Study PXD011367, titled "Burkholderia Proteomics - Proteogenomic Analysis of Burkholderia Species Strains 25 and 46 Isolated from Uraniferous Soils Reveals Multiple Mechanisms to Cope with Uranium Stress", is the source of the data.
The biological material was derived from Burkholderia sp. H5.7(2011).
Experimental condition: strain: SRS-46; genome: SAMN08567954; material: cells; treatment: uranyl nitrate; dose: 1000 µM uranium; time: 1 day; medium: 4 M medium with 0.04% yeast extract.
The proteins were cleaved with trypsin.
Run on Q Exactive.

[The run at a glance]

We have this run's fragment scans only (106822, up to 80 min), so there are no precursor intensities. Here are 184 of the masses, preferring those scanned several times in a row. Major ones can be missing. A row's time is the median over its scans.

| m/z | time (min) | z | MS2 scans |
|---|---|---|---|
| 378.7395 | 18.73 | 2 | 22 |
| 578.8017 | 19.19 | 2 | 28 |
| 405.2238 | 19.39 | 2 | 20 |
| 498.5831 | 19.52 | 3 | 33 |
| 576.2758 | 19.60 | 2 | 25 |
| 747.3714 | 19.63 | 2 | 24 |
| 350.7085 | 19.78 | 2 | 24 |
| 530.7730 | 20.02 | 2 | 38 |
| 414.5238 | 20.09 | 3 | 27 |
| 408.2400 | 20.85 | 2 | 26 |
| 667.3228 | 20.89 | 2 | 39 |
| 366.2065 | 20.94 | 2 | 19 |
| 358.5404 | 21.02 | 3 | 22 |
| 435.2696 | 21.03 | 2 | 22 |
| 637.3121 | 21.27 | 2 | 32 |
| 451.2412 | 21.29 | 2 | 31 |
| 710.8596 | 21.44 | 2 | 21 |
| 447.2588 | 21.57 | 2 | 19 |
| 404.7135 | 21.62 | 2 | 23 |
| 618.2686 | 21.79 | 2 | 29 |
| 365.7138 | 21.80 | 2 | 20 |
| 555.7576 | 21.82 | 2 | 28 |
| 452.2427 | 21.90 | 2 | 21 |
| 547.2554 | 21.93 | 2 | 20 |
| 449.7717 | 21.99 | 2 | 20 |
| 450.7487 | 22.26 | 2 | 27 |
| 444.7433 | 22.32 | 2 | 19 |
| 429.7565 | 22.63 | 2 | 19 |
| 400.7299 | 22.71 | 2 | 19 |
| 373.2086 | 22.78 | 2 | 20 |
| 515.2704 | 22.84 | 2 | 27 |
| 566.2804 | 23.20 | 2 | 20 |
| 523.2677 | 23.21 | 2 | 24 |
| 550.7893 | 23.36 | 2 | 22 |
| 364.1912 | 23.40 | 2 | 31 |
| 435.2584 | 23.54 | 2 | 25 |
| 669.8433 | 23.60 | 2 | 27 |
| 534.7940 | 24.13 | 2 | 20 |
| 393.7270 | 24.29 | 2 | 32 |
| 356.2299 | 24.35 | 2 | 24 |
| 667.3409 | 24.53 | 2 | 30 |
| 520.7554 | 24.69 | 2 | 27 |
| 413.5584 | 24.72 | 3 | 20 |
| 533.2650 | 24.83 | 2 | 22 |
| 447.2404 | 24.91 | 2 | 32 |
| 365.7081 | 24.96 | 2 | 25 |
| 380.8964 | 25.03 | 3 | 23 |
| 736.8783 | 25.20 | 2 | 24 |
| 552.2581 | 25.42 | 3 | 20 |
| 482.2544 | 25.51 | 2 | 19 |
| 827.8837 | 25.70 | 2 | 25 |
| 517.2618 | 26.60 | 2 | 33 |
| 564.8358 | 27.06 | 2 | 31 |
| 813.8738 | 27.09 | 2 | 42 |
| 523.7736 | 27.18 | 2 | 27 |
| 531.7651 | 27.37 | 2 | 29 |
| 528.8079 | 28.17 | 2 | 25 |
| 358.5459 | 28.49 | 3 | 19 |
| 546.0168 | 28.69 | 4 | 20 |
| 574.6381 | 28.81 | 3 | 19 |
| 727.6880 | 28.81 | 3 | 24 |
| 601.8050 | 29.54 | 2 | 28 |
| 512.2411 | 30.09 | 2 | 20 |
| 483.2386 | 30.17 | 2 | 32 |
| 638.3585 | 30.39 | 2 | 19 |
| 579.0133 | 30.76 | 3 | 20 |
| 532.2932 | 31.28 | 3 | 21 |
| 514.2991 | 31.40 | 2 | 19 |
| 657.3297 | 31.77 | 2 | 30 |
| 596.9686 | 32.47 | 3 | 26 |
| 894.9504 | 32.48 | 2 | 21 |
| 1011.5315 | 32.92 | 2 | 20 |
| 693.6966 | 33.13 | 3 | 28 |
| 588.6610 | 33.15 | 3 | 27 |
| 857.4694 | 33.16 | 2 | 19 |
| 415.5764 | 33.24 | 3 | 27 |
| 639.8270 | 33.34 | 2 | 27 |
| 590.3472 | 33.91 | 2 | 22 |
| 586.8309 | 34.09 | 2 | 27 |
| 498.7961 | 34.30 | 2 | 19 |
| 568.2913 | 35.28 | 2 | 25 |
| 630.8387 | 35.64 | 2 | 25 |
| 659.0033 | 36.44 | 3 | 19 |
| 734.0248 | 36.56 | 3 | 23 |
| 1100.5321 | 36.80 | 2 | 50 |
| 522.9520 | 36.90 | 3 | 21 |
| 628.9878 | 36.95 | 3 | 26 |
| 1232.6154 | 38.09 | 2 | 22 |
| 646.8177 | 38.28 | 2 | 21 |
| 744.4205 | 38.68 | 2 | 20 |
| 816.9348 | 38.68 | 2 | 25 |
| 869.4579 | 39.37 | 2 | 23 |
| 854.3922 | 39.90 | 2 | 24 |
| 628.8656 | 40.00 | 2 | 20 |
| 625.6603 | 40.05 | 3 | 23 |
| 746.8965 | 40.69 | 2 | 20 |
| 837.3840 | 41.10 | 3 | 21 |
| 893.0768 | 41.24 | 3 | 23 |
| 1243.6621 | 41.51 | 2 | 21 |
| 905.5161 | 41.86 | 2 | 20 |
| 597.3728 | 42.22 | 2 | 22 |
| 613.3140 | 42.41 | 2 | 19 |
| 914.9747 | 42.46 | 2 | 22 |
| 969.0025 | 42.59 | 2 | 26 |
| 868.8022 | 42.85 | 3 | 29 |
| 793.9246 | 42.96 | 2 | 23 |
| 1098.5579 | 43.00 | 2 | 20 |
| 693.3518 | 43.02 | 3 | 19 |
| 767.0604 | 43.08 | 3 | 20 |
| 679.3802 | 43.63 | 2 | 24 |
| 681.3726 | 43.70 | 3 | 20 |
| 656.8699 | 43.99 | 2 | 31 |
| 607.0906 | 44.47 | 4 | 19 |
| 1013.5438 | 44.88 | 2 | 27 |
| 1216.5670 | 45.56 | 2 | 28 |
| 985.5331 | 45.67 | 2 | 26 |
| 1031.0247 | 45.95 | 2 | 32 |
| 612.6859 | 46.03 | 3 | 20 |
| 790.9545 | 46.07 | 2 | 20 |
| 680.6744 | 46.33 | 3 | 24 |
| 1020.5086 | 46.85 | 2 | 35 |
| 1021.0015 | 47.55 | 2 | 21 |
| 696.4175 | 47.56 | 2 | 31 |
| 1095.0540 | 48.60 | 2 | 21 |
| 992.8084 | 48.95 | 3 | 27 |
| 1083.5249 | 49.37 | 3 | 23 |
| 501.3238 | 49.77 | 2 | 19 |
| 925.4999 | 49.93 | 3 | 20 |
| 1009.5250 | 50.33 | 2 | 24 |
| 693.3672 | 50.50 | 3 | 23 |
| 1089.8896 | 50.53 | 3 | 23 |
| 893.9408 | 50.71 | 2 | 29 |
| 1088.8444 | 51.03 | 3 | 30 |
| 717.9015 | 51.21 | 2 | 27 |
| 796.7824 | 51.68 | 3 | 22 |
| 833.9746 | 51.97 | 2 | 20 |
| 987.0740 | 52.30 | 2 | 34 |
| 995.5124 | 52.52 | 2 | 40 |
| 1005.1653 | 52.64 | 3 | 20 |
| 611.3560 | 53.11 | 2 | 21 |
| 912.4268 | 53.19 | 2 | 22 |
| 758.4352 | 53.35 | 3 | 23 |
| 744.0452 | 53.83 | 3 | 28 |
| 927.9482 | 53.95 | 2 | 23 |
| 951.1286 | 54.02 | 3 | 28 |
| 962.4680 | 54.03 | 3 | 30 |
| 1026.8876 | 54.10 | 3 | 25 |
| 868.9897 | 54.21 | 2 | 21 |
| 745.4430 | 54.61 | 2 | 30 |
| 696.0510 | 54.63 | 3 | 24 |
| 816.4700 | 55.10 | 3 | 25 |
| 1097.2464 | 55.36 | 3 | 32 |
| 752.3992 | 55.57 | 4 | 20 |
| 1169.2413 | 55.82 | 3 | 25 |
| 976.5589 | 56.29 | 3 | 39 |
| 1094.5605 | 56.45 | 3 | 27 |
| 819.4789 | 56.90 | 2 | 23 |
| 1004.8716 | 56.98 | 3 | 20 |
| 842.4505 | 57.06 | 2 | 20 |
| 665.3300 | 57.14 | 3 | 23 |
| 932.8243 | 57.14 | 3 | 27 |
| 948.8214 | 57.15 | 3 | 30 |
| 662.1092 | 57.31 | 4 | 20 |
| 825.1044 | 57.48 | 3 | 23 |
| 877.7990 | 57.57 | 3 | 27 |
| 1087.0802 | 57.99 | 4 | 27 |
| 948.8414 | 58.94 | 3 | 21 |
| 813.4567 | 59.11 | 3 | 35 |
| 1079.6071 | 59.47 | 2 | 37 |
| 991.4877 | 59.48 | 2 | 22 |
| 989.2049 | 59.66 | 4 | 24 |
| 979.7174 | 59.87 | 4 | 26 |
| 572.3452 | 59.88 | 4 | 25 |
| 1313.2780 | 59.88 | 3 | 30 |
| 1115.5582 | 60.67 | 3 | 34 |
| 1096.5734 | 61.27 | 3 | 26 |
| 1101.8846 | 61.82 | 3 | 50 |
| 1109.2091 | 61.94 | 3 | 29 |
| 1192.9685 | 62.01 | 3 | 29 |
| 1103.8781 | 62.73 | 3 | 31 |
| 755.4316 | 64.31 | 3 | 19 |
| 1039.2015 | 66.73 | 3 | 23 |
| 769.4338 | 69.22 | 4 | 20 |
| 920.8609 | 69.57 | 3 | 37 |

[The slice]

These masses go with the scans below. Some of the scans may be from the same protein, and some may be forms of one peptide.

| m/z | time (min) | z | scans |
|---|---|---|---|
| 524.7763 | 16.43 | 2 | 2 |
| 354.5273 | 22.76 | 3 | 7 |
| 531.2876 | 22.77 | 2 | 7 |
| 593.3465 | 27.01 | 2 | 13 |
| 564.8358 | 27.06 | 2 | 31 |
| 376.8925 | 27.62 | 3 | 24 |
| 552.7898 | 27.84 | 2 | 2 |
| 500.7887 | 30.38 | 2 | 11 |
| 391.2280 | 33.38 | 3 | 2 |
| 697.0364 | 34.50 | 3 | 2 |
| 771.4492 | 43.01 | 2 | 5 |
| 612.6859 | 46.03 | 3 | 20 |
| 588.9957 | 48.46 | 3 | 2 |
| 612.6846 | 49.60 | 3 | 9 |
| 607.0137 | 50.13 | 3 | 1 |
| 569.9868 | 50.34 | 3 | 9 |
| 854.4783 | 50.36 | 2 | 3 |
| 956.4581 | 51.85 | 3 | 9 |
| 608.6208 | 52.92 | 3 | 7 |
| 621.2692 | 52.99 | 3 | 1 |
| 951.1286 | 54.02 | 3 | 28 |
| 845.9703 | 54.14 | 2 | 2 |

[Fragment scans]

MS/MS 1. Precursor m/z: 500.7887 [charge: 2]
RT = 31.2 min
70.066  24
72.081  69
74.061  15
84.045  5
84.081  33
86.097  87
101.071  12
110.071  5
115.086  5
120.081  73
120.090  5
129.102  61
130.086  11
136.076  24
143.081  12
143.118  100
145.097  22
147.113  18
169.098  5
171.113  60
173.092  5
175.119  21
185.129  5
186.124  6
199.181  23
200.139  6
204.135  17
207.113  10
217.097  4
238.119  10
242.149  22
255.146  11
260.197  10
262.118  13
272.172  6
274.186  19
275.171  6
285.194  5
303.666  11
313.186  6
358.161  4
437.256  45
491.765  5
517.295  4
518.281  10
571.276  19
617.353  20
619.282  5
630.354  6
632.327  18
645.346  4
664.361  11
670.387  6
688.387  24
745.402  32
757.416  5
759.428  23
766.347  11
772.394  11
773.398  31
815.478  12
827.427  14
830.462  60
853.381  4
Suggested sequence: AVAAAVEELK
Confidence: secure, 99%
Protein: Chaperonin GroEL (groEL, Q9ZFE0, Burkholderia cepacia)
Fragment ions: Imm-V = 72.081 | Imm-E-H2O = 84.045 | Imm-K-NH3 = 84.081 | Imm-L/I = 86.097 | internal AA-CO = 115.086 | y(1)-H2O = 129.102 | y(1)-NH3 = 130.086 | internal AA = 143.081 | a(2) = 143.118 | y(1) = 147.113 | b(2) = 171.113 | b(3) = 242.149 | y(2) = 260.197 | a(4) = 285.194 | b(4) = 313.186 | internal VEE = 358.161 | y(4) = 518.281 | y(5) = 617.353 | y(6) = 688.387 | y(7) = 759.428 | y(8) = 830.462

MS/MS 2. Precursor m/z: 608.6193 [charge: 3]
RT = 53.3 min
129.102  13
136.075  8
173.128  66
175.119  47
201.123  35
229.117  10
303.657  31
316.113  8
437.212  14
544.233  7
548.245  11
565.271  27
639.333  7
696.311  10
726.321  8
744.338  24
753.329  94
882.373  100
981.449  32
Suggested sequence: SLADELDVVEGMQFDR
Confidence: secure, 99%
Protein: Chaperonin GroEL (groEL, Q9ZFE0, Burkholderia cepacia)
Fragment ions: a(2) = 173.128 | y(1) = 175.119 | b(2) = 201.123 | internal LD = 229.117 | internal ADE = 316.113 | y(3) = 437.212 | y(4)-NH3 = 548.245 | y(4) = 565.271 | y(5) = 696.311 | b(7)-H2O = 726.321 | b(7) = 744.338 | y(6) = 753.329 | y(7) = 882.373 | y(8) = 981.449

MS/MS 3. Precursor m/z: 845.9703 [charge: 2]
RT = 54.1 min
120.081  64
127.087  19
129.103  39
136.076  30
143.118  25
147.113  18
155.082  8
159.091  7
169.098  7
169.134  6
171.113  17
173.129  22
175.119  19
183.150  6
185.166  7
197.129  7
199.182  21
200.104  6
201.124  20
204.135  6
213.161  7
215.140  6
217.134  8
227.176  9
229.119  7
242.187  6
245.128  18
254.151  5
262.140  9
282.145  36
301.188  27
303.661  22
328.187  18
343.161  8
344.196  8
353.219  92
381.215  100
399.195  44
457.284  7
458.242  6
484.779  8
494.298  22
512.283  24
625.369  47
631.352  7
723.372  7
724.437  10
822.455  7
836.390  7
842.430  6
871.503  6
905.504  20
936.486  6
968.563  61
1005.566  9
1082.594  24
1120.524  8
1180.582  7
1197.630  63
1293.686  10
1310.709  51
Suggested sequence: [-17.0265]-QVAVLDNPFVLLHDK
Confidence: probable, 90%
Protein: Chaperonin GroEL (groEL, Q9ZFE0, Burkholderia cepacia)
Fragment ions: Imm-F = 120.081 | y(1)-H2O = 129.103 | internal VA-CO = 143.118 | y(1) = 147.113 | internal VA = 171.113 | internal VL-CO = 185.166 | internal LL-CO = 199.182 | internal LD-CO = 201.124 | internal VL = 213.161 | internal PF-CO = 217.134 | internal LL = 227.176 | internal LD = 229.119 | internal PF = 245.128 | a(3) = 254.151 | y(2) = 262.140 | b(3) = 282.145 | internal VLD = 328.187 | internal LDN = 343.161 | internal PFV = 344.196 | a(4) = 353.219 | b(4) = 381.215 | y(3) = 399.195 | internal PFVL = 457.284 | internal NPFV = 458.242 | y(8)^2 = 484.779 | b(5) = 494.298 | y(4) = 512.283 | y(5) = 625.369 | b(7) = 723.372 | y(6) = 724.437 | y(7) = 871.503 | y(8) = 968.563 | y(9) = 1082.594 | y(10) = 1197.630 | y(11)-NH3 = 1293.686 | y(11) = 1310.709

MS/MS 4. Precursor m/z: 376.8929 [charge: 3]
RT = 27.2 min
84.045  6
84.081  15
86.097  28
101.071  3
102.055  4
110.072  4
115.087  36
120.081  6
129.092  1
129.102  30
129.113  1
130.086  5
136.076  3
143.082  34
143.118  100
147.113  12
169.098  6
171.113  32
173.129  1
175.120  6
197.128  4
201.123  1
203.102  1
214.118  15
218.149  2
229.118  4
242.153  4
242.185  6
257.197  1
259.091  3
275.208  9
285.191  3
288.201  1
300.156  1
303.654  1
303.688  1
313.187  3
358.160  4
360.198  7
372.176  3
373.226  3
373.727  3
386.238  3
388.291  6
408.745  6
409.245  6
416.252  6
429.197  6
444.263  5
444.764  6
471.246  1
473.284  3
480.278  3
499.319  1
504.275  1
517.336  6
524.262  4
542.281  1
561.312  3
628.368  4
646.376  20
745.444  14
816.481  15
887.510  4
Compared with scan 1, this peptide measures about 128.09 Da heavier. The peaks in common include that scan's b(2), b(3), b(4) and y(1). Moved by the same mass: scan 1's y(2) to 388.291 (y(3) here), y(4) to 646.376 (y(5) here), y(5) to 745.444 (y(6) here), y(6) to 816.481 (y(7) here), y(7) to 887.510 (y(8) here).
Suggested sequence: AVAAAVEELKK
Confidence: secure, 99%
Protein: Chaperonin GroEL (groEL, Q9ZFE0, Burkholderia cepacia)
Fragment ions: Imm-E-H2O = 84.045 | Imm-K-NH3 = 84.081 | Imm-L/I = 86.097 | Imm-E = 102.055 | internal AA-CO = 115.087 | y(1)-H2O = 129.102 | y(1)-NH3 = 130.086 | internal AA = 143.082 | a(2) = 143.118 | y(1) = 147.113 | b(2) = 171.113 | internal VE-CO = 201.123 | internal AAA = 214.118 | internal VE = 229.118 | b(3) = 242.153 | internal LK = 242.185 | y(2)-H2O = 257.197 | internal EE = 259.091 | y(2) = 275.208 | a(4) = 285.191 | internal AVE = 300.156 | b(4) = 313.187 | internal VEE = 358.160 | internal EEL = 372.176 | y(6)^2 = 373.226 | y(3) = 388.291 | y(7)^2 = 408.745 | y(7)^2 13C = 409.245 | internal AVEE = 429.197 | y(8)^2 = 444.263 | internal VEEL = 471.246 | y(4)-H2O = 499.319 | y(4) = 517.336 | y(5)-H2O = 628.368 | y(5) = 646.376 | y(6) = 745.444 | y(7) = 816.481 | y(8) = 887.510

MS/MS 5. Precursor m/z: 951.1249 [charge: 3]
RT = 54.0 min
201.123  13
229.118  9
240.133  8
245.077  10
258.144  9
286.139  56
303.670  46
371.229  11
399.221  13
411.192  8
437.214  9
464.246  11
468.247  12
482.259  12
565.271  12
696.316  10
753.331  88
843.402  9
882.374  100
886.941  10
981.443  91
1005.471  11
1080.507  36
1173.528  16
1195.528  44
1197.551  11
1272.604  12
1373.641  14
Against scan 2, the neutral mass is about 1027.52 Da heavier. Recurring here: that scan's y(3), y(4), y(5), y(6), y(7) and y(8).
Suggested sequence: EGVITVEDGKSLADELDVVEGMQFDR
Confidence: probable, 90%
Protein: Chaperonin GroEL (groEL, Q9ZFE0, Burkholderia cepacia)
Fragment ions: internal TV = 201.123 | internal VE = 229.118 | internal ED = 245.077 | a(3) = 258.144 | b(3) = 286.139 | a(4) = 371.229 | b(4) = 399.221 | y(3) = 437.214 | b(5)-H2O = 482.259 | y(4) = 565.271 | y(5) = 696.316 | y(6) = 753.331 | b(8) = 843.402 | y(7) = 882.374 | y(8) = 981.443 | y(9) = 1080.507 | y(10) = 1195.528 | b(24)-H2O^2 = 1272.604

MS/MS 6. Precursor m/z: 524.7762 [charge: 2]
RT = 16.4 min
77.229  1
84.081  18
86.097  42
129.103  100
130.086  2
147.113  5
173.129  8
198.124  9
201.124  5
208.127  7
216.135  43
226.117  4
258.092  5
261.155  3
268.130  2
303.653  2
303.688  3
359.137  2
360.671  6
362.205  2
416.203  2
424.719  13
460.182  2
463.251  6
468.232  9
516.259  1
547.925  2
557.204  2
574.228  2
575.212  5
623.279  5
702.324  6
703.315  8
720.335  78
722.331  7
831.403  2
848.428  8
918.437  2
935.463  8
Suggested sequence: ISKPC[+57.0215]TTNK
Confidence: secure, 99%
Protein: Chaperonin GroEL (groEL, Q9ZFE0, Burkholderia cepacia)
Fragment ions: Imm-K-NH3 = 84.081 | Imm-L/I = 86.097 | y(1)-H2O = 129.103 | y(1)-NH3 = 130.086 | y(1) = 147.113 | a(2) = 173.129 | internal SK-H2O = 198.124 | b(2) = 201.124 | internal SK = 216.135 | internal PC[+57.0215] = 258.092 | y(2) = 261.155 | internal PC[+57.0215]T = 359.137 | y(6)^2 = 360.671 | y(3) = 362.205 | y(7)-NH3^2 = 416.203 | y(7)^2 = 424.719 | y(4) = 463.251 | y(8)^2 = 468.232 | precursor-NH3^2 = 516.259 | internal PC[+57.0215]TTN = 574.228 | y(5) = 623.279 | y(6)-H2O = 702.324 | y(6)-NH3 = 703.315 | y(6) = 720.335 | y(7)-NH3 = 831.403 | y(7) = 848.428 | y(8)-NH3 = 918.437 | y(8) = 935.463

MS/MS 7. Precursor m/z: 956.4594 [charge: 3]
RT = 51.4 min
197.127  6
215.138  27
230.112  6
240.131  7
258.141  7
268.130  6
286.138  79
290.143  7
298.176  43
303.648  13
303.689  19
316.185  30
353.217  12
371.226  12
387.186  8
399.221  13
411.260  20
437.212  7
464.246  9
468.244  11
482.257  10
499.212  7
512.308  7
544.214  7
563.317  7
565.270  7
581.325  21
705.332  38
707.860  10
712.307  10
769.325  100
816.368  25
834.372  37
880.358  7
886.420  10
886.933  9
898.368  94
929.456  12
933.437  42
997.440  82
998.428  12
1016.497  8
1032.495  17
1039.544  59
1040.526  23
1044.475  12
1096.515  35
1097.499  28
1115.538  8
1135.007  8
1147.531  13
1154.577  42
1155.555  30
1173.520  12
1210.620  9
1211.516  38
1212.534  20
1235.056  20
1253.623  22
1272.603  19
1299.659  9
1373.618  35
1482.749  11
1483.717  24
Against scan 5, this peptide measures about 16.00 Da heavier. Shared peaks include that scan's b(3), b(4), y(3) and y(4). Moved by the same mass: scan 5's y(5) to 712.307, y(6) to 769.325, y(7) to 898.368, y(8) to 997.440, y(9) to 1096.515.
Suggested sequence: EGVITVEDGKSLADELDVVEGM[+15.9949]QFDR
Confidence: secure, 99%
Protein: Chaperonin GroEL (groEL, Q9ZFE0, Burkholderia cepacia)
Fragment ions: internal IT-H2O = 197.127 | internal IT = 215.138 | a(3) = 258.141 | b(3)-H2O = 268.130 | b(3) = 286.138 | y(2) = 290.143 | a(4) = 371.226 | internal SLAD = 387.186 | b(4) = 399.221 | y(3) = 437.212 | b(5)-H2O = 482.257 | y(8)^2 = 499.212 | y(4) = 565.270 | b(6)-H2O = 581.325 | y(6)-CH4SO = 705.332 | b(14)^2 = 707.860 | y(5) = 712.307 | y(6) = 769.325 | y(7)-CH4SO = 834.372 | y(7)-H2O = 880.358 | b(17)^2 = 886.420 | y(7) = 898.368 | y(8)-CH4SO = 933.437 | y(8) = 997.440 | y(9) = 1096.515 | b(11) = 1115.538 | y(20)^2 = 1135.007 | y(10)-CH4SO = 1147.531 | b(12)-H2O = 1210.620 | y(10) = 1211.516 | y(22)^2 = 1235.056 | b(13) = 1299.659

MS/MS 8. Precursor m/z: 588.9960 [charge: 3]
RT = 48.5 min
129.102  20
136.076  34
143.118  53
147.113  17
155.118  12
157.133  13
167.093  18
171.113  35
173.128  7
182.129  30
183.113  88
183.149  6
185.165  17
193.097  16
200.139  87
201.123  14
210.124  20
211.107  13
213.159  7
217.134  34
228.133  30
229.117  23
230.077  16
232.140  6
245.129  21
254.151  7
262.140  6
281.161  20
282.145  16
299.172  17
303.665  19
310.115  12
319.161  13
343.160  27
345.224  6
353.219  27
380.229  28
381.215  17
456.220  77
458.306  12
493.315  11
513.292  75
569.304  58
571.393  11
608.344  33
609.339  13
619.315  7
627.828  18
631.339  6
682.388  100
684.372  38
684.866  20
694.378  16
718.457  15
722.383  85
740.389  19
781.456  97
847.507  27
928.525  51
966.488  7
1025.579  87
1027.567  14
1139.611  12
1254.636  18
Suggested sequence: QVAVLDNPFVLLH[+57.0215]DK
Confidence: uncertain, 40%
Alternative assignments: QVAVLDNPFVLLHD[+57.0215]K - outside chance, 35%
These differ only in where the modification sits.
Protein: Chaperonin GroEL (groEL, Q9ZFE0, Burkholderia cepacia), if the peptide is right
Fragment ions (first sequence): y(1)-H2O = 129.102 | internal VA-CO = 143.118 | y(1) = 147.113 | internal VA = 171.113 | internal VL-CO = 185.165 | a(2) = 200.139 | internal LD-CO = 201.123 | b(2)-H2O = 210.124 | b(2)-NH3 = 211.107 | internal VL = 213.159 | internal PF-CO = 217.134 | b(2) = 228.133 | internal LD = 229.117 | internal DN = 230.077 | internal PF = 245.129 | y(2) = 262.140 | b(3)-H2O = 281.161 | b(3)-NH3 = 282.145 | b(3) = 299.172 | internal H[+57.0215]D = 310.115 | internal LDN = 343.160 | b(4)-H2O = 380.229 | b(4)-NH3 = 381.215 | y(3) = 456.220 | b(5)-H2O = 493.315 | y(8)^2 = 513.292 | y(4) = 569.304 | b(6)-H2O = 608.344 | y(10)-NH3^2 = 619.315 | y(10)^2 = 627.828 | y(5) = 682.388 | y(11)^2 = 684.372 | b(7)-H2O = 722.383 | b(7) = 740.389 | y(6) = 781.456 | y(7) = 928.525 | y(8) = 1025.579 | y(9) = 1139.611 | y(10) = 1254.636

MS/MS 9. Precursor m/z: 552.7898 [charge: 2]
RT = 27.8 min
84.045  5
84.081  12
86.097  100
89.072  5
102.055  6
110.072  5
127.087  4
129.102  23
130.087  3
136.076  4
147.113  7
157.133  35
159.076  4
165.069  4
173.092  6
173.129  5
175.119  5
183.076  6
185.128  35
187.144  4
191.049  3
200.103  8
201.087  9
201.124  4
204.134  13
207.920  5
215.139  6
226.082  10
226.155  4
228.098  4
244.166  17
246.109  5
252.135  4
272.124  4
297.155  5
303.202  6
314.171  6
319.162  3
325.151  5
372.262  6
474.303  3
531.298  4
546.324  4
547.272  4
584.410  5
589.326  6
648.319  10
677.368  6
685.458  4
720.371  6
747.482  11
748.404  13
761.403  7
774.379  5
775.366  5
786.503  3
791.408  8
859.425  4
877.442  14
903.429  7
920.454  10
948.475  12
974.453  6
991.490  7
Suggested sequence: IAEAMDK[+43.0058]VGK
Confidence: probable, 90%
Protein: Chaperonin GroEL (groEL, Q9ZFE0, Burkholderia cepacia)
Fragment ions: Imm-E-H2O = 84.045 | Imm-K-NH3 = 84.081 | Imm-L/I = 86.097 | Imm-E = 102.055 | y(1)-H2O = 129.102 | y(1)-NH3 = 130.087 | y(1) = 147.113 | a(2) = 157.133 | internal AE-CO = 173.092 | internal AE-H2O = 183.076 | b(2) = 185.128 | internal AE = 201.087 | y(2) = 204.134 | internal AEA = 272.124 | y(3) = 303.202 | b(3) = 314.171 | y(4) = 474.303 | y(5) = 589.326 | y(6) = 720.371 | y(7)-NH3 = 774.379 | y(7) = 791.408 | y(8)-NH3 = 903.429 | y(8) = 920.454 | y(9)-NH3 = 974.453 | y(9) = 991.490

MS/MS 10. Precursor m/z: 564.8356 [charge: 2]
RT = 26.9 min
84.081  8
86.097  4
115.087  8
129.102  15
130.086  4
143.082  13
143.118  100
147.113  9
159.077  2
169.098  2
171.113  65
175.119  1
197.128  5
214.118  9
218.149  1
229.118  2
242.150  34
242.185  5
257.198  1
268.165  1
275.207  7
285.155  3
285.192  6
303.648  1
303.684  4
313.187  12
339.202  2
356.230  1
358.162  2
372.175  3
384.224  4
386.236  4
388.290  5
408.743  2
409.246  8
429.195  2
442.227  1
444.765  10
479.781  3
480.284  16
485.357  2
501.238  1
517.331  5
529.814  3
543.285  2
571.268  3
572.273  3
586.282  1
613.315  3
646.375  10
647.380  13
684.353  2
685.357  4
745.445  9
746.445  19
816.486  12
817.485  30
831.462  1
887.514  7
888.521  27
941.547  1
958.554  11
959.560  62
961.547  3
The same neutral mass as scan 4, at another charge and at about the same time. The peaks in common include scan 4's y(2), y(3), y(4), y(5), y(6), y(7), y(7)^2 and y(8).
Suggested sequence: AVAAAVEELKK
Confidence: secure, 99%
Protein: Chaperonin GroEL (groEL, Q9ZFE0, Burkholderia cepacia)
Fragment ions: Imm-K-NH3 = 84.081 | Imm-L/I = 86.097 | internal AA-CO = 115.087 | y(1)-H2O = 129.102 | y(1)-NH3 = 130.086 | internal AA = 143.082 | a(2) = 143.118 | y(1) = 147.113 | b(2) = 171.113 | internal AAA = 214.118 | internal VE = 229.118 | b(3) = 242.150 | internal LK = 242.185 | y(2)-H2O = 257.198 | y(2) = 275.207 | a(4) = 285.192 | b(4) = 313.187 | a(5) = 356.230 | internal VEE = 358.162 | internal EEL = 372.175 | b(5) = 384.224 | y(3) = 388.290 | y(7)^2 = 408.743 | internal AVEE = 429.195 | y(9)^2 = 479.781 | y(4) = 517.331 | y(5) = 646.375 | y(6) = 745.445 | y(7) = 816.486 | y(8) = 887.514 | y(9) = 958.554

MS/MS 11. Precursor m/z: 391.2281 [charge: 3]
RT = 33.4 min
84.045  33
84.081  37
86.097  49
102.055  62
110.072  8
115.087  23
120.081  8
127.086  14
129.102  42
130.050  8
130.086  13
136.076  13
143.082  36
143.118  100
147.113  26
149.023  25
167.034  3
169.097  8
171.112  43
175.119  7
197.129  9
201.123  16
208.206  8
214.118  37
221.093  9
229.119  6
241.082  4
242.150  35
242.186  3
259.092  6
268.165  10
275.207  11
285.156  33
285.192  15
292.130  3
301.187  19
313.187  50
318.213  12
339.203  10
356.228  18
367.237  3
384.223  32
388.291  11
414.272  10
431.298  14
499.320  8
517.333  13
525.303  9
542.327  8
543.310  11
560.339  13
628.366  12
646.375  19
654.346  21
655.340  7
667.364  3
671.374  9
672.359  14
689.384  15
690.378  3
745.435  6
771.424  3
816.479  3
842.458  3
Relative to scan 4, the neutral mass is about 43.01 Da heavier. The peaks in common include that scan's b(2), b(3), b(4) and y(1). Moved by the same mass: that scan's y(2) to 318.213, y(3) to 431.298, y(4) to 560.339, y(5) to 689.384.
Suggested sequence: AVAAAVEELK[+43.0058]K
Confidence: probable, 90%
Protein: Chaperonin GroEL (groEL, Q9ZFE0, Burkholderia cepacia)
Fragment ions: Imm-E-H2O = 84.045 | Imm-K-NH3 = 84.081 | Imm-L/I = 86.097 | Imm-E = 102.055 | internal AA-CO = 115.087 | y(1)-H2O = 129.102 | y(1)-NH3 = 130.086 | internal AA = 143.082 | a(2) = 143.118 | y(1) = 147.113 | b(2) = 171.112 | internal VE-CO = 201.123 | internal AAA = 214.118 | internal VE = 229.119 | internal EE-H2O = 241.082 | b(3) = 242.150 | internal EE = 259.092 | a(4) = 285.192 | y(2)-NH3 = 301.187 | b(4) = 313.187 | y(2) = 318.213 | a(5) = 356.228 | b(5) = 384.223 | y(3)-NH3 = 414.272 | y(3) = 431.298 | y(4)-H2O = 542.327 | y(4)-NH3 = 543.310 | y(4) = 560.339 | y(5)-H2O = 671.374 | y(5)-NH3 = 672.359 | y(5) = 689.384 | y(6)-NH3 = 771.424 | y(7)-NH3 = 842.458

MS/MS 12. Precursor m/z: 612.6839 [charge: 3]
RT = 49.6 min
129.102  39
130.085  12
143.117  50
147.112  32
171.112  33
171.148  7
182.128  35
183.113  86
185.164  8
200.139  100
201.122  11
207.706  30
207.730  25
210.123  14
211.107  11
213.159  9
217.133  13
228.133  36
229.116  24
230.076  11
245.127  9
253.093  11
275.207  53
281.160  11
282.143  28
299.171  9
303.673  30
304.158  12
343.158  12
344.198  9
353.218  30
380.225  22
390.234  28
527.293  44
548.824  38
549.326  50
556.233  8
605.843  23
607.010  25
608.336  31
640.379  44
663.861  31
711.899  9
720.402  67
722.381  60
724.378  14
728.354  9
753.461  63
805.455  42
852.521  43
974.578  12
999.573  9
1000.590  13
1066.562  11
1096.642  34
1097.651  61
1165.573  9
Suggested sequence: QVAVLDNPFVLLHDKK
Confidence: secure, 99%
Protein: Chaperonin GroEL (groEL, Q9ZFE0, Burkholderia cepacia)
Fragment ions: y(1)-H2O = 129.102 | y(1)-NH3 = 130.085 | internal VA-CO = 143.117 | y(1) = 147.112 | internal VA = 171.112 | internal VL-CO = 185.164 | a(2) = 200.139 | internal LD-CO = 201.122 | b(2)-H2O = 210.123 | b(2)-NH3 = 211.107 | internal VL = 213.159 | internal PF-CO = 217.133 | b(2) = 228.133 | internal LD = 229.116 | internal DN = 230.076 | internal PF = 245.127 | internal HD = 253.093 | y(2) = 275.207 | b(3)-H2O = 281.160 | b(3)-NH3 = 282.143 | b(3) = 299.171 | internal LDN = 343.158 | internal PFV = 344.198 | b(4)-H2O = 380.225 | y(3) = 390.234 | y(4) = 527.293 | y(9)^2 = 548.824 | y(9)^2 13C = 549.326 | y(10)^2 = 605.843 | precursor-NH3^3 = 607.010 | b(6)-H2O = 608.336 | y(5) = 640.379 | b(7)-H2O = 722.381 | y(6) = 753.461 | y(7) = 852.521 | b(10)-NH3 = 1066.562 | y(9) = 1096.642

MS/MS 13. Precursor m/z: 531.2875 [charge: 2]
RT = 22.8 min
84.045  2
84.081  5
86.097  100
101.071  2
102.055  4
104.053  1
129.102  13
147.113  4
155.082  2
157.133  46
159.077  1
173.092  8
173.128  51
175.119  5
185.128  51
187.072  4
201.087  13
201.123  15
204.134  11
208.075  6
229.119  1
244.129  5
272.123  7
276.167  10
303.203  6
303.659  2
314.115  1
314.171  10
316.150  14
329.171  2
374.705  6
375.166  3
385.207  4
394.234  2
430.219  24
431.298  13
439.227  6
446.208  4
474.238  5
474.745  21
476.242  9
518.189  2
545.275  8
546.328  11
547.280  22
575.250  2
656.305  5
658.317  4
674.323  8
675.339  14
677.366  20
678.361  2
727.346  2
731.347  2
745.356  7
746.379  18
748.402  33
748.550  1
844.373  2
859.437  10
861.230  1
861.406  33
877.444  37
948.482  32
Relative to scan 9, the neutral mass is about 43.00 Da lighter. The peaks in common include scan 9's b(2), b(3), y(1), y(2) and y(3). Moved by the same mass: scan 9's y(4) to 431.298, y(5) to 546.328, y(6) to 677.366, y(7) to 748.402, y(8) to 877.444.
Suggested sequence: IAEAMDKVGK
Confidence: secure, 99%
Protein: Chaperonin GroEL (groEL, Q9ZFE0, Burkholderia cepacia)
Fragment ions: Imm-E-H2O = 84.045 | Imm-K-NH3 = 84.081 | Imm-L/I = 86.097 | Imm-E = 102.055 | Imm-M = 104.053 | y(1)-H2O = 129.102 | y(1) = 147.113 | a(2) = 157.133 | internal AE-CO = 173.092 | b(2) = 185.128 | internal AE = 201.087 | y(2) = 204.134 | internal DK = 244.129 | internal AEA = 272.123 | y(3) = 303.203 | b(3) = 314.171 | y(7)^2 = 374.705 | b(4) = 385.207 | y(8)-H2O^2 = 430.219 | y(4) = 431.298 | y(8)^2 = 439.227 | internal AMDK = 446.208 | internal MDKV = 474.238 | y(9)^2 = 474.745 | y(5) = 546.328 | y(6) = 677.366 | y(7) = 748.402 | y(8)-H2O = 859.437 | y(8) = 877.444 | y(9) = 948.482

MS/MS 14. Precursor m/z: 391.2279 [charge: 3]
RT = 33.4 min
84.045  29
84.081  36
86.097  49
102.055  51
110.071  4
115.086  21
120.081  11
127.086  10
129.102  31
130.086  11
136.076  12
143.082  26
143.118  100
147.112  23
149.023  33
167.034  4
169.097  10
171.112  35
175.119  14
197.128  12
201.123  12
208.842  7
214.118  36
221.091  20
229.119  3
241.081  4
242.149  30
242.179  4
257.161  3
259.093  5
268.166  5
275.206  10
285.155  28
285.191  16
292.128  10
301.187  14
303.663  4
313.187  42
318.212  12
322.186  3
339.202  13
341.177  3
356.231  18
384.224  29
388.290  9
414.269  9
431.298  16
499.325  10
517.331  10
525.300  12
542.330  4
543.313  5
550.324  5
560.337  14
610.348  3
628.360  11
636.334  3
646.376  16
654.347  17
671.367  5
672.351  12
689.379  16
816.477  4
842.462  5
Same precursor as scan 11 and at about the same time. The peaks in common include that scan's b(3), b(4), b(5), y(1), y(2), y(3), y(4) and y(5).
Suggested sequence: AVAAAVEELK[+43.0058]K
Confidence: probable, 90%
Protein: Chaperonin GroEL (groEL, Q9ZFE0, Burkholderia cepacia)
Fragment ions: Imm-E-H2O = 84.045 | Imm-K-NH3 = 84.081 | Imm-L/I = 86.097 | Imm-E = 102.055 | internal AA-CO = 115.086 | y(1)-H2O = 129.102 | y(1)-NH3 = 130.086 | internal AA = 143.082 | a(2) = 143.118 | y(1) = 147.112 | b(2) = 171.112 | internal VE-CO = 201.123 | internal AAA = 214.118 | internal VE = 229.119 | internal EE-H2O = 241.081 | b(3) = 242.149 | internal EE = 259.093 | a(4) = 285.191 | y(2)-NH3 = 301.187 | b(4) = 313.187 | y(2) = 318.212 | a(5) = 356.231 | b(5) = 384.224 | y(3)-NH3 = 414.269 | y(3) = 431.298 | y(4)-H2O = 542.330 | y(4)-NH3 = 543.313 | y(4) = 560.337 | y(5)-H2O = 671.367 | y(5)-NH3 = 672.351 | y(5) = 689.379 | y(7)-NH3 = 842.462

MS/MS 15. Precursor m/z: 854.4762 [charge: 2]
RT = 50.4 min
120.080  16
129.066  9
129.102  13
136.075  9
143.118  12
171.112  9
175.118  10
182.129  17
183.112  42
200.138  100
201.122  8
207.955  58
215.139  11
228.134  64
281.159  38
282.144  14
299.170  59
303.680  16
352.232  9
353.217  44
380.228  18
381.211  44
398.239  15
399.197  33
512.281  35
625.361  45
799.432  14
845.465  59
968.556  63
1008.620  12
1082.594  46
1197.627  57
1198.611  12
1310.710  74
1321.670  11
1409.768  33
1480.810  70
Compared with scan 3, this peptide measures about 17.01 Da heavier. The peaks in common include that scan's y(3), y(4), y(5), y(8), y(9), y(10) and y(11).
Suggested sequence: QVAVLDNPFVLLHDK
Confidence: secure, 99%
Protein: Chaperonin GroEL (groEL, Q9ZFE0, Burkholderia cepacia)
Fragment ions: Imm-F = 120.080 | y(1)-H2O = 129.102 | internal VA-CO = 143.118 | internal VA = 171.112 | a(2) = 200.138 | b(2) = 228.134 | b(3)-H2O = 281.159 | b(3)-NH3 = 282.144 | b(3) = 299.170 | b(4)-H2O = 380.228 | b(4)-NH3 = 381.211 | b(4) = 398.239 | y(3) = 399.197 | y(4) = 512.281 | y(5) = 625.361 | precursor-H2O^2 = 845.465 | y(8) = 968.556 | y(9) = 1082.594 | y(10) = 1197.627 | y(11) = 1310.710 | y(12) = 1409.768 | y(13) = 1480.810

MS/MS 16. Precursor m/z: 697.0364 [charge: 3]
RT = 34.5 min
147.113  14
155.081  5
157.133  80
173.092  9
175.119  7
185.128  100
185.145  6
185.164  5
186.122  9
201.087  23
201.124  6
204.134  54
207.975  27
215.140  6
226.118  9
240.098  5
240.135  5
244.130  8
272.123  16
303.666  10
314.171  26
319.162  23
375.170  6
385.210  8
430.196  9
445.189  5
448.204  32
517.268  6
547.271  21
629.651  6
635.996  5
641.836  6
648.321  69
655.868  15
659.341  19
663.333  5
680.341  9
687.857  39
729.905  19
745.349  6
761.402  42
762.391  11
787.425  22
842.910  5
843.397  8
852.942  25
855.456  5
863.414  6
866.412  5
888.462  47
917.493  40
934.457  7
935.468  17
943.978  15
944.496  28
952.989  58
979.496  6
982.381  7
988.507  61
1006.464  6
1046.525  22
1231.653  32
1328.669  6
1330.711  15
Against scan 13, the neutral mass is about 1027.53 Da heavier. Recurring here: scan 13's b(2), b(3), b(4), y(1) and y(2). Shifted by that mass, divided by the ion's charge: scan 13's y(3) to 1330.711 (y(13) here), y(7)^2 to 888.462 (y(17)^2 here), y(8)^2 to 952.989 (y(18)^2 here), y(9)^2 to 988.507 (y(19)^2 here).
Suggested sequence: IAEAMDKVGKEGVITVEDGK
Confidence: secure, 99%
Protein: Chaperonin GroEL (groEL, Q9ZFE0, Burkholderia cepacia)
Fragment ions: y(1) = 147.113 | a(2) = 157.133 | internal AE-CO = 173.092 | b(2) = 185.128 | y(2)-H2O = 186.122 | internal AE = 201.087 | internal TV = 201.124 | y(2) = 204.134 | internal IT = 215.140 | internal DK = 244.130 | internal AEA = 272.123 | b(3) = 314.171 | y(3) = 319.162 | internal MDK = 375.170 | b(4) = 385.210 | y(4)-H2O = 430.196 | internal TVED = 445.189 | y(4) = 448.204 | y(5) = 547.271 | y(6) = 648.321 | y(19)^3 = 659.341 | y(14)^2 = 729.905 | y(7) = 761.402 | y(15)^2 = 787.425 | y(16)^2 = 852.942 | y(17)^2 = 888.462 | y(9) = 917.493 | y(18)-H2O^2 = 943.978 | y(18)^2 = 952.989 | y(19)-H2O^2 = 979.496 | y(19)^2 = 988.507 | y(10) = 1046.525 | y(12) = 1231.653 | y(13) = 1330.711

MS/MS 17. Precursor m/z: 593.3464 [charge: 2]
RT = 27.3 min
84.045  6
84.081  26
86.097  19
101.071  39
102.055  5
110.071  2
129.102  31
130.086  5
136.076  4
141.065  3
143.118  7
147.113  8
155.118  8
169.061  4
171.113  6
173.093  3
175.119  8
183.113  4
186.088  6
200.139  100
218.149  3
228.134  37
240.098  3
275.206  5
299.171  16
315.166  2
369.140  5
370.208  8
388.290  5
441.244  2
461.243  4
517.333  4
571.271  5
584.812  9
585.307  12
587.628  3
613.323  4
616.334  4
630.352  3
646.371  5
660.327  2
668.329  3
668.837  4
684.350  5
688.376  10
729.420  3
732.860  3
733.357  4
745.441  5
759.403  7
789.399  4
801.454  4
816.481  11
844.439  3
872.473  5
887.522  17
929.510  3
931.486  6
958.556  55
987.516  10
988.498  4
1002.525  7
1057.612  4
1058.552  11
Against scan 4, the neutral mass is about 57.02 Da heavier. The peaks in common include scan 4's y(1), y(2), y(3), y(4), y(5), y(6), y(7) and y(8). Moved by the same mass: scan 4's b(2) to 228.134, b(3) to 299.171, b(4) to 370.208.
Suggested sequence: [+57.0215]-AVAAAVEELKK
Confidence: favoured, 75%
Protein: Chaperonin GroEL (groEL, Q9ZFE0, Burkholderia cepacia), if the peptide is right
Fragment ions: Imm-E-H2O = 84.045 | Imm-K-NH3 = 84.081 | Imm-L/I = 86.097 | a(1) = 101.071 | Imm-E = 102.055 | y(1)-H2O = 129.102 | y(1)-NH3 = 130.086 | internal VA-CO = 143.118 | y(1) = 147.113 | internal VA = 171.113 | a(2) = 200.139 | b(2) = 228.134 | y(2) = 275.206 | b(3) = 299.171 | b(4) = 370.208 | y(3) = 388.290 | b(5) = 441.244 | y(4) = 517.333 | y(5) = 646.371 | y(6) = 745.441 | y(7) = 816.481 | y(8) = 887.522 | y(9) = 958.556 | y(10) = 1057.612

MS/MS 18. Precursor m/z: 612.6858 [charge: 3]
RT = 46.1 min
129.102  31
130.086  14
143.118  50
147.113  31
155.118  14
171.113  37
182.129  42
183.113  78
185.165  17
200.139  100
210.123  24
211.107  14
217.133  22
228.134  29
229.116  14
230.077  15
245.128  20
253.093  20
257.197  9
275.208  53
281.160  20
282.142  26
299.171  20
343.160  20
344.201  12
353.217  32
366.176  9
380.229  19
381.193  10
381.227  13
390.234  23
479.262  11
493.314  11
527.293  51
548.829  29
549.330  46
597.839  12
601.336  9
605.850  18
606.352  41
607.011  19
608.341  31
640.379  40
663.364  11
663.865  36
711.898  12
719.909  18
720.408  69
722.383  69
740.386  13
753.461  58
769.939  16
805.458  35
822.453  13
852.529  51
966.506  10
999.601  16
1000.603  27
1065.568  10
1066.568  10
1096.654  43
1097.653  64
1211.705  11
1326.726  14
The same precursor as scan 12, but 4 min earlier. Recurring here: scan 12's y(3), y(4), y(5), y(6), y(7), y(9), y(9)^2 and y(10)^2.
Suggested sequence: QVAVLDNPFVLLHDKK
Confidence: secure, 99%
Protein: Chaperonin GroEL (groEL, Q9ZFE0, Burkholderia cepacia)
Fragment ions: y(1)-H2O = 129.102 | y(1)-NH3 = 130.086 | internal VA-CO = 143.118 | y(1) = 147.113 | internal VA = 171.113 | a(2) = 200.139 | b(2)-H2O = 210.123 | b(2)-NH3 = 211.107 | internal PF-CO = 217.133 | b(2) = 228.134 | internal LD = 229.116 | internal DN = 230.077 | internal PF = 245.128 | internal HD = 253.093 | y(2)-H2O = 257.197 | y(2) = 275.208 | b(3)-H2O = 281.160 | b(3)-NH3 = 282.142 | b(3) = 299.171 | internal LDN = 343.160 | internal LHD = 366.176 | b(4)-H2O = 380.229 | y(3) = 390.234 | internal LLHD = 479.262 | b(5)-H2O = 493.314 | y(4) = 527.293 | y(9)^2 = 548.829 | y(10)^2 = 605.850 | precursor-NH3^3 = 607.011 | b(6)-H2O = 608.341 | y(5) = 640.379 | y(11)^2 = 663.364 | y(12)^2 = 719.909 | b(7)-H2O = 722.383 | b(7) = 740.386 | y(6) = 753.461 | y(7) = 852.529 | b(9)-H2O = 966.506 | y(8) = 999.601 | b(10)-H2O = 1065.568 | b(10)-H2O 13C = 1066.568 | y(9) = 1096.654

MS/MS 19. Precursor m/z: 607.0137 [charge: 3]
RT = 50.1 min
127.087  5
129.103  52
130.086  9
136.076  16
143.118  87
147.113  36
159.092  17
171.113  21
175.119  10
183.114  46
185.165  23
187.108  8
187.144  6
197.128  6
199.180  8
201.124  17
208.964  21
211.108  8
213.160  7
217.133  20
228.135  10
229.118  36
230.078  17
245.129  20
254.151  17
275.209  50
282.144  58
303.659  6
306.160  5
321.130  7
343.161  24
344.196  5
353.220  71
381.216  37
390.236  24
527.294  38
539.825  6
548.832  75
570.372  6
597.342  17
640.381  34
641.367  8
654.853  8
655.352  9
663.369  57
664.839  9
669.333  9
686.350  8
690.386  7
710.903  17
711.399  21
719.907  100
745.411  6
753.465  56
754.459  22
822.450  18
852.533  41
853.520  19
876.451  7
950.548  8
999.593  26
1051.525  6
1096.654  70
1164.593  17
Compared with scan 12, the neutral mass is about 17.01 Da lighter. The peaks in common include scan 12's y(2), y(3), y(4), y(5), y(6), y(7), y(9) and y(9)^2.
Suggested sequence: [-17.0265]-QVAVLDNPFVLLHDKK
Confidence: secure, 99%
Protein: Chaperonin GroEL (groEL, Q9ZFE0, Burkholderia cepacia)
Fragment ions: y(1)-H2O = 129.103 | y(1)-NH3 = 130.086 | internal VA-CO = 143.118 | y(1) = 147.113 | internal VA = 171.113 | a(2) = 183.114 | internal VL-CO = 185.165 | y(3)-NH3^2 = 187.108 | internal LD-CO = 201.124 | b(2) = 211.108 | internal VL = 213.160 | internal PF-CO = 217.133 | internal LD = 229.118 | internal DN = 230.078 | internal PF = 245.129 | a(3) = 254.151 | y(2) = 275.209 | b(3) = 282.144 | internal LDN = 343.161 | internal PFV = 344.196 | a(4) = 353.220 | b(4) = 381.216 | y(3) = 390.236 | y(4) = 527.294 | y(9)-H2O^2 = 539.825 | y(9)^2 = 548.832 | y(10)-NH3^2 = 597.342 | y(5) = 640.381 | y(11)-NH3^2 = 654.853 | y(11)-NH3^2 13C = 655.352 | y(11)^2 = 663.369 | y(12)-H2O^2 = 710.903 | y(12)-NH3^2 = 711.399 | y(12)^2 = 719.907 | y(6) = 753.465 | y(7) = 852.533 | y(8) = 999.593 | y(9) = 1096.654

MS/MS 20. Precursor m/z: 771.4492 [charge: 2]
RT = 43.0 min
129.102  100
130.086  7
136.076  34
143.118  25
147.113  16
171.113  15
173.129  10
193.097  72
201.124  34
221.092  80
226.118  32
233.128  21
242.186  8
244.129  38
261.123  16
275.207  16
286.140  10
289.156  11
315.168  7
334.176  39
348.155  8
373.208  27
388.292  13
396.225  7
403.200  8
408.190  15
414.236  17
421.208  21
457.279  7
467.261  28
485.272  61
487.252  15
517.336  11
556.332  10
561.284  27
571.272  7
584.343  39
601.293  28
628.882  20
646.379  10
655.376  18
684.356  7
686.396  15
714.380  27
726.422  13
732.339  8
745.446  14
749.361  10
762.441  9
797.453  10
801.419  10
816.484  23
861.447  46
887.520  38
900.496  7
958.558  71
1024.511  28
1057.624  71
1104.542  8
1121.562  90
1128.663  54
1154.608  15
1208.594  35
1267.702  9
Relative to scan 4, the neutral mass is about 413.23 Da heavier. Recurring here: scan 4's y(1), y(2), y(3), y(4), y(5), y(6), y(7) and y(8). Moved by the same mass: scan 4's b(2) to 584.343 (b(6) here), b(3) to 655.376 (b(7) here), b(4) to 726.422 (b(8) here).
Suggested sequence: GIDKAVAAAVEELKK
Confidence: secure, 99%
Protein: Chaperonin GroEL (groEL, Q9ZFE0, Burkholderia cepacia)
Fragment ions: y(1)-H2O = 129.102 | y(1)-NH3 = 130.086 | a(2) = 143.118 | y(1) = 147.113 | b(2) = 171.113 | internal LK = 242.186 | internal DK = 244.129 | y(2) = 275.207 | b(3) = 286.140 | internal DKA = 315.168 | y(3) = 388.292 | b(4)-H2O = 396.225 | b(4) = 414.236 | a(5) = 457.279 | b(5)-H2O = 467.261 | b(5) = 485.272 | y(4) = 517.336 | b(6) = 584.343 | y(12)^2 = 628.882 | y(5) = 646.379 | b(7) = 655.376 | y(13)^2 = 686.396 | b(8) = 726.422 | y(6) = 745.446 | precursor-H2O^2 = 762.441 | b(9) = 797.453 | y(7) = 816.484 | y(8) = 887.520 | y(9) = 958.558 | y(10) = 1057.624 | y(11) = 1128.663 | b(12) = 1154.608 | b(13) = 1267.702
Probably mixed in: GYLSPYFINNPEK/2 at m/z 771.38, with b(2) = 221.092 | b(3) = 334.176 | y(3) = 373.208 | b(4) = 421.208 | y(4) = 487.252 | y(5) = 601.293 | y(6) = 714.380 | y(7) = 861.447 | y(8) = 1024.511 | y(9) = 1121.562 | y(10) = 1208.594

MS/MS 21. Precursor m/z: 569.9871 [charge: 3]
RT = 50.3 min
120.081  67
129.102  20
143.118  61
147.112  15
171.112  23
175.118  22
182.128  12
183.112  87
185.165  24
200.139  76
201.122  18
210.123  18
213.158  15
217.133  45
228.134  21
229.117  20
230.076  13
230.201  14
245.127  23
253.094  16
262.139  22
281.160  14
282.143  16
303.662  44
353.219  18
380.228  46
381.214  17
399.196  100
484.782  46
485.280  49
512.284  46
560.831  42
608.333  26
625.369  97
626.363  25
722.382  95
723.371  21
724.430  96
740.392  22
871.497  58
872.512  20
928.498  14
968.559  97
The same neutral mass as scan 15, in a different charge state and at about the same time. The peaks in common include scan 15's b(2), y(3), y(4), y(5) and y(8).
Suggested sequence: QVAVLDNPFVLLHDK
Confidence: secure, 99%
Protein: Chaperonin GroEL (groEL, Q9ZFE0, Burkholderia cepacia)
Fragment ions: Imm-F = 120.081 | y(1)-H2O = 129.102 | internal VA-CO = 143.118 | y(1) = 147.112 | internal VA = 171.112 | internal VL-CO = 185.165 | a(2) = 200.139 | internal LD-CO = 201.122 | b(2)-H2O = 210.123 | internal VL = 213.158 | internal PF-CO = 217.133 | b(2) = 228.134 | internal LD = 229.117 | internal DN = 230.076 | internal PF = 245.127 | internal HD = 253.094 | y(2) = 262.139 | b(3)-H2O = 281.160 | b(3)-NH3 = 282.143 | b(4)-H2O = 380.228 | b(4)-NH3 = 381.214 | y(3) = 399.196 | y(8)^2 = 484.782 | y(8)^2 13C = 485.280 | y(4) = 512.284 | b(6)-H2O = 608.333 | y(5) = 625.369 | b(6) = 626.363 | b(7)-H2O = 722.382 | b(7)-NH3 = 723.371 | y(6) = 724.430 | b(7) = 740.392 | y(7) = 871.497 | y(8) = 968.559

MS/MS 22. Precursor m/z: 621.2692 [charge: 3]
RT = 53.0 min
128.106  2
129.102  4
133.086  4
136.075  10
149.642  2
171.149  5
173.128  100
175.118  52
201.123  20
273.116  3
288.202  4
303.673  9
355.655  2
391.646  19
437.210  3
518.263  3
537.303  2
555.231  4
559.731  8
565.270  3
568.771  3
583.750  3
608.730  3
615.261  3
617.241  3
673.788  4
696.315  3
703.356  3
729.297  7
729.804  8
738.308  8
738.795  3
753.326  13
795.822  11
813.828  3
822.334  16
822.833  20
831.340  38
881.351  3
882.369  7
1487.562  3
Relative to scan 2, this peptide measures about 37.95 Da heavier. Shared peaks include scan 2's b(2), y(1), y(3), y(4), y(5), y(6) and y(7).
Suggested sequence: SLADELDVVEGMQFDR and a calcium ion in place of two protons (+37.947 Da), position not fixed by the fragments
Confidence: probable, 90%
Protein: Chaperonin GroEL (groEL, Q9ZFE0, Burkholderia cepacia)
Fragment ions: a(2) = 173.128 | y(1) = 175.118 | b(2) = 201.123 | y(2)-NH3 = 273.116 | y(3) = 437.210 | y(4) = 565.270 | y(10)-NH3^2 = 608.730 | precursor-H2O^3 = 615.261 | y(10)^2 = 617.241 | y(11)^2 = 673.788 | y(5) = 696.315 | y(12)-H2O^2 = 729.297 | y(12)-NH3^2 = 729.804 | y(12)^2 = 738.308 | y(6) = 753.326 | y(13)^2 = 795.822 | y(14)-H2O^2 = 822.334 | y(14)-NH3^2 = 822.833 | y(14)^2 = 831.340 | b(8) = 881.351 | y(7) = 882.369

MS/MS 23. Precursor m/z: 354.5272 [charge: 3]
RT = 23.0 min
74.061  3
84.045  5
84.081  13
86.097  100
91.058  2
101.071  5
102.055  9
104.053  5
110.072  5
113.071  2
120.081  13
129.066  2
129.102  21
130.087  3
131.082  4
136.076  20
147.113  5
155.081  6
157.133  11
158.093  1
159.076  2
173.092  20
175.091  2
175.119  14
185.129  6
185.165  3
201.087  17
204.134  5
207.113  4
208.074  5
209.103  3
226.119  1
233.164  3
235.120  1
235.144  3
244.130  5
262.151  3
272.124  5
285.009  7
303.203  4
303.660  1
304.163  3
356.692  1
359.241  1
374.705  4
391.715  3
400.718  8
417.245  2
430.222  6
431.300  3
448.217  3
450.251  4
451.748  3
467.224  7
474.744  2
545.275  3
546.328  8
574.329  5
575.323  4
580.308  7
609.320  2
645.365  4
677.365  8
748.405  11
The same neutral mass as scan 13, at another charge and at about the same time. Shared peaks include that scan's y(2), y(3), y(4), y(5), y(6), y(7), y(7)^2 and y(9)^2.
Suggested sequence: IAEAMDKVGK
Confidence: secure, 99%
Protein: Chaperonin GroEL (groEL, Q9ZFE0, Burkholderia cepacia)
Fragment ions: y(1)^2 = 74.061 | Imm-E-H2O = 84.045 | Imm-K-NH3 = 84.081 | Imm-L/I = 86.097 | Imm-E = 102.055 | Imm-M = 104.053 | y(1)-H2O = 129.102 | y(1)-NH3 = 130.087 | y(1) = 147.113 | a(2) = 157.133 | internal AE-CO = 173.092 | b(2) = 185.129 | internal AE = 201.087 | y(2) = 204.134 | internal DK = 244.130 | internal AEA = 272.124 | y(3) = 303.203 | y(7)^2 = 374.705 | y(8)-H2O^2 = 430.222 | y(4) = 431.300 | y(9)^2 = 474.744 | y(5) = 546.328 | y(6) = 677.365 | y(7) = 748.405

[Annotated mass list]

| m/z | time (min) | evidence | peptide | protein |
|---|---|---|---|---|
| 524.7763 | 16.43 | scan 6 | ISKPC[+57.0215]TTNK | groEL |
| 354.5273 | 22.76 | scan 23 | IAEAMDKVGK | groEL |
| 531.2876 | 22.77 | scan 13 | IAEAMDKVGK | groEL |
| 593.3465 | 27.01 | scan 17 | [+57.0215]-AVAAAVEELKK (uncertain) | groEL, if the peptide is right |
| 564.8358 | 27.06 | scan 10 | AVAAAVEELKK | groEL |
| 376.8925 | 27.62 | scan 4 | AVAAAVEELKK | groEL |
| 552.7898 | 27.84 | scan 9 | IAEAMDK[+43.0058]VGK | groEL |
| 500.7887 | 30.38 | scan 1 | AVAAAVEELK | groEL |
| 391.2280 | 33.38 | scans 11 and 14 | AVAAAVEELK[+43.0058]K | groEL |
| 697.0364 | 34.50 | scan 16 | IAEAMDKVGKEGVITVEDGK | groEL |
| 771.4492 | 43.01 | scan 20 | GIDKAVAAAVEELKK | groEL |
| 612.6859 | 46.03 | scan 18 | QVAVLDNPFVLLHDKK | groEL |
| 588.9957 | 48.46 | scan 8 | QVAVLDNPFVLLH[+57.0215]DK (only a guess) | groEL, if the peptide is right |
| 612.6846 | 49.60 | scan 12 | QVAVLDNPFVLLHDKK | groEL |
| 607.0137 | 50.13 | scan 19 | [-17.0265]-QVAVLDNPFVLLHDKK | groEL |
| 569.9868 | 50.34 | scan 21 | QVAVLDNPFVLLHDK | groEL |
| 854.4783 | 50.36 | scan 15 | QVAVLDNPFVLLHDK | groEL |
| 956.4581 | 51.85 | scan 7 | EGVITVEDGKSLADELDVVEGM[+15.9949]QFDR | groEL |
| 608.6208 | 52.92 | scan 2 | SLADELDVVEGMQFDR | groEL |
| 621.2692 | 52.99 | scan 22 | SLADELDVVEGMQFDR, carrying a calcium ion in place of two protons (+37.947 Da) at an undetermined site | groEL |
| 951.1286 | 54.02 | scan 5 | EGVITVEDGKSLADELDVVEGMQFDR | groEL |
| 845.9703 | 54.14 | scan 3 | [-17.0265]-QVAVLDNPFVLLHDK | groEL |

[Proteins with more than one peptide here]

- Scans 1, 2, 3, 4, 5, 6, 7, 9, 10, 11, 12, 13, 14, 15, 16, 18, 19, 20, 21, 22 and 23: 10 peptides of Chaperonin GroEL (groEL, Q9ZFE0, Burkholderia cepacia). These scans cover residues 119-142, 162-197 and 211-226 of its 546 residues. Scans 8 and 17 may belong here too.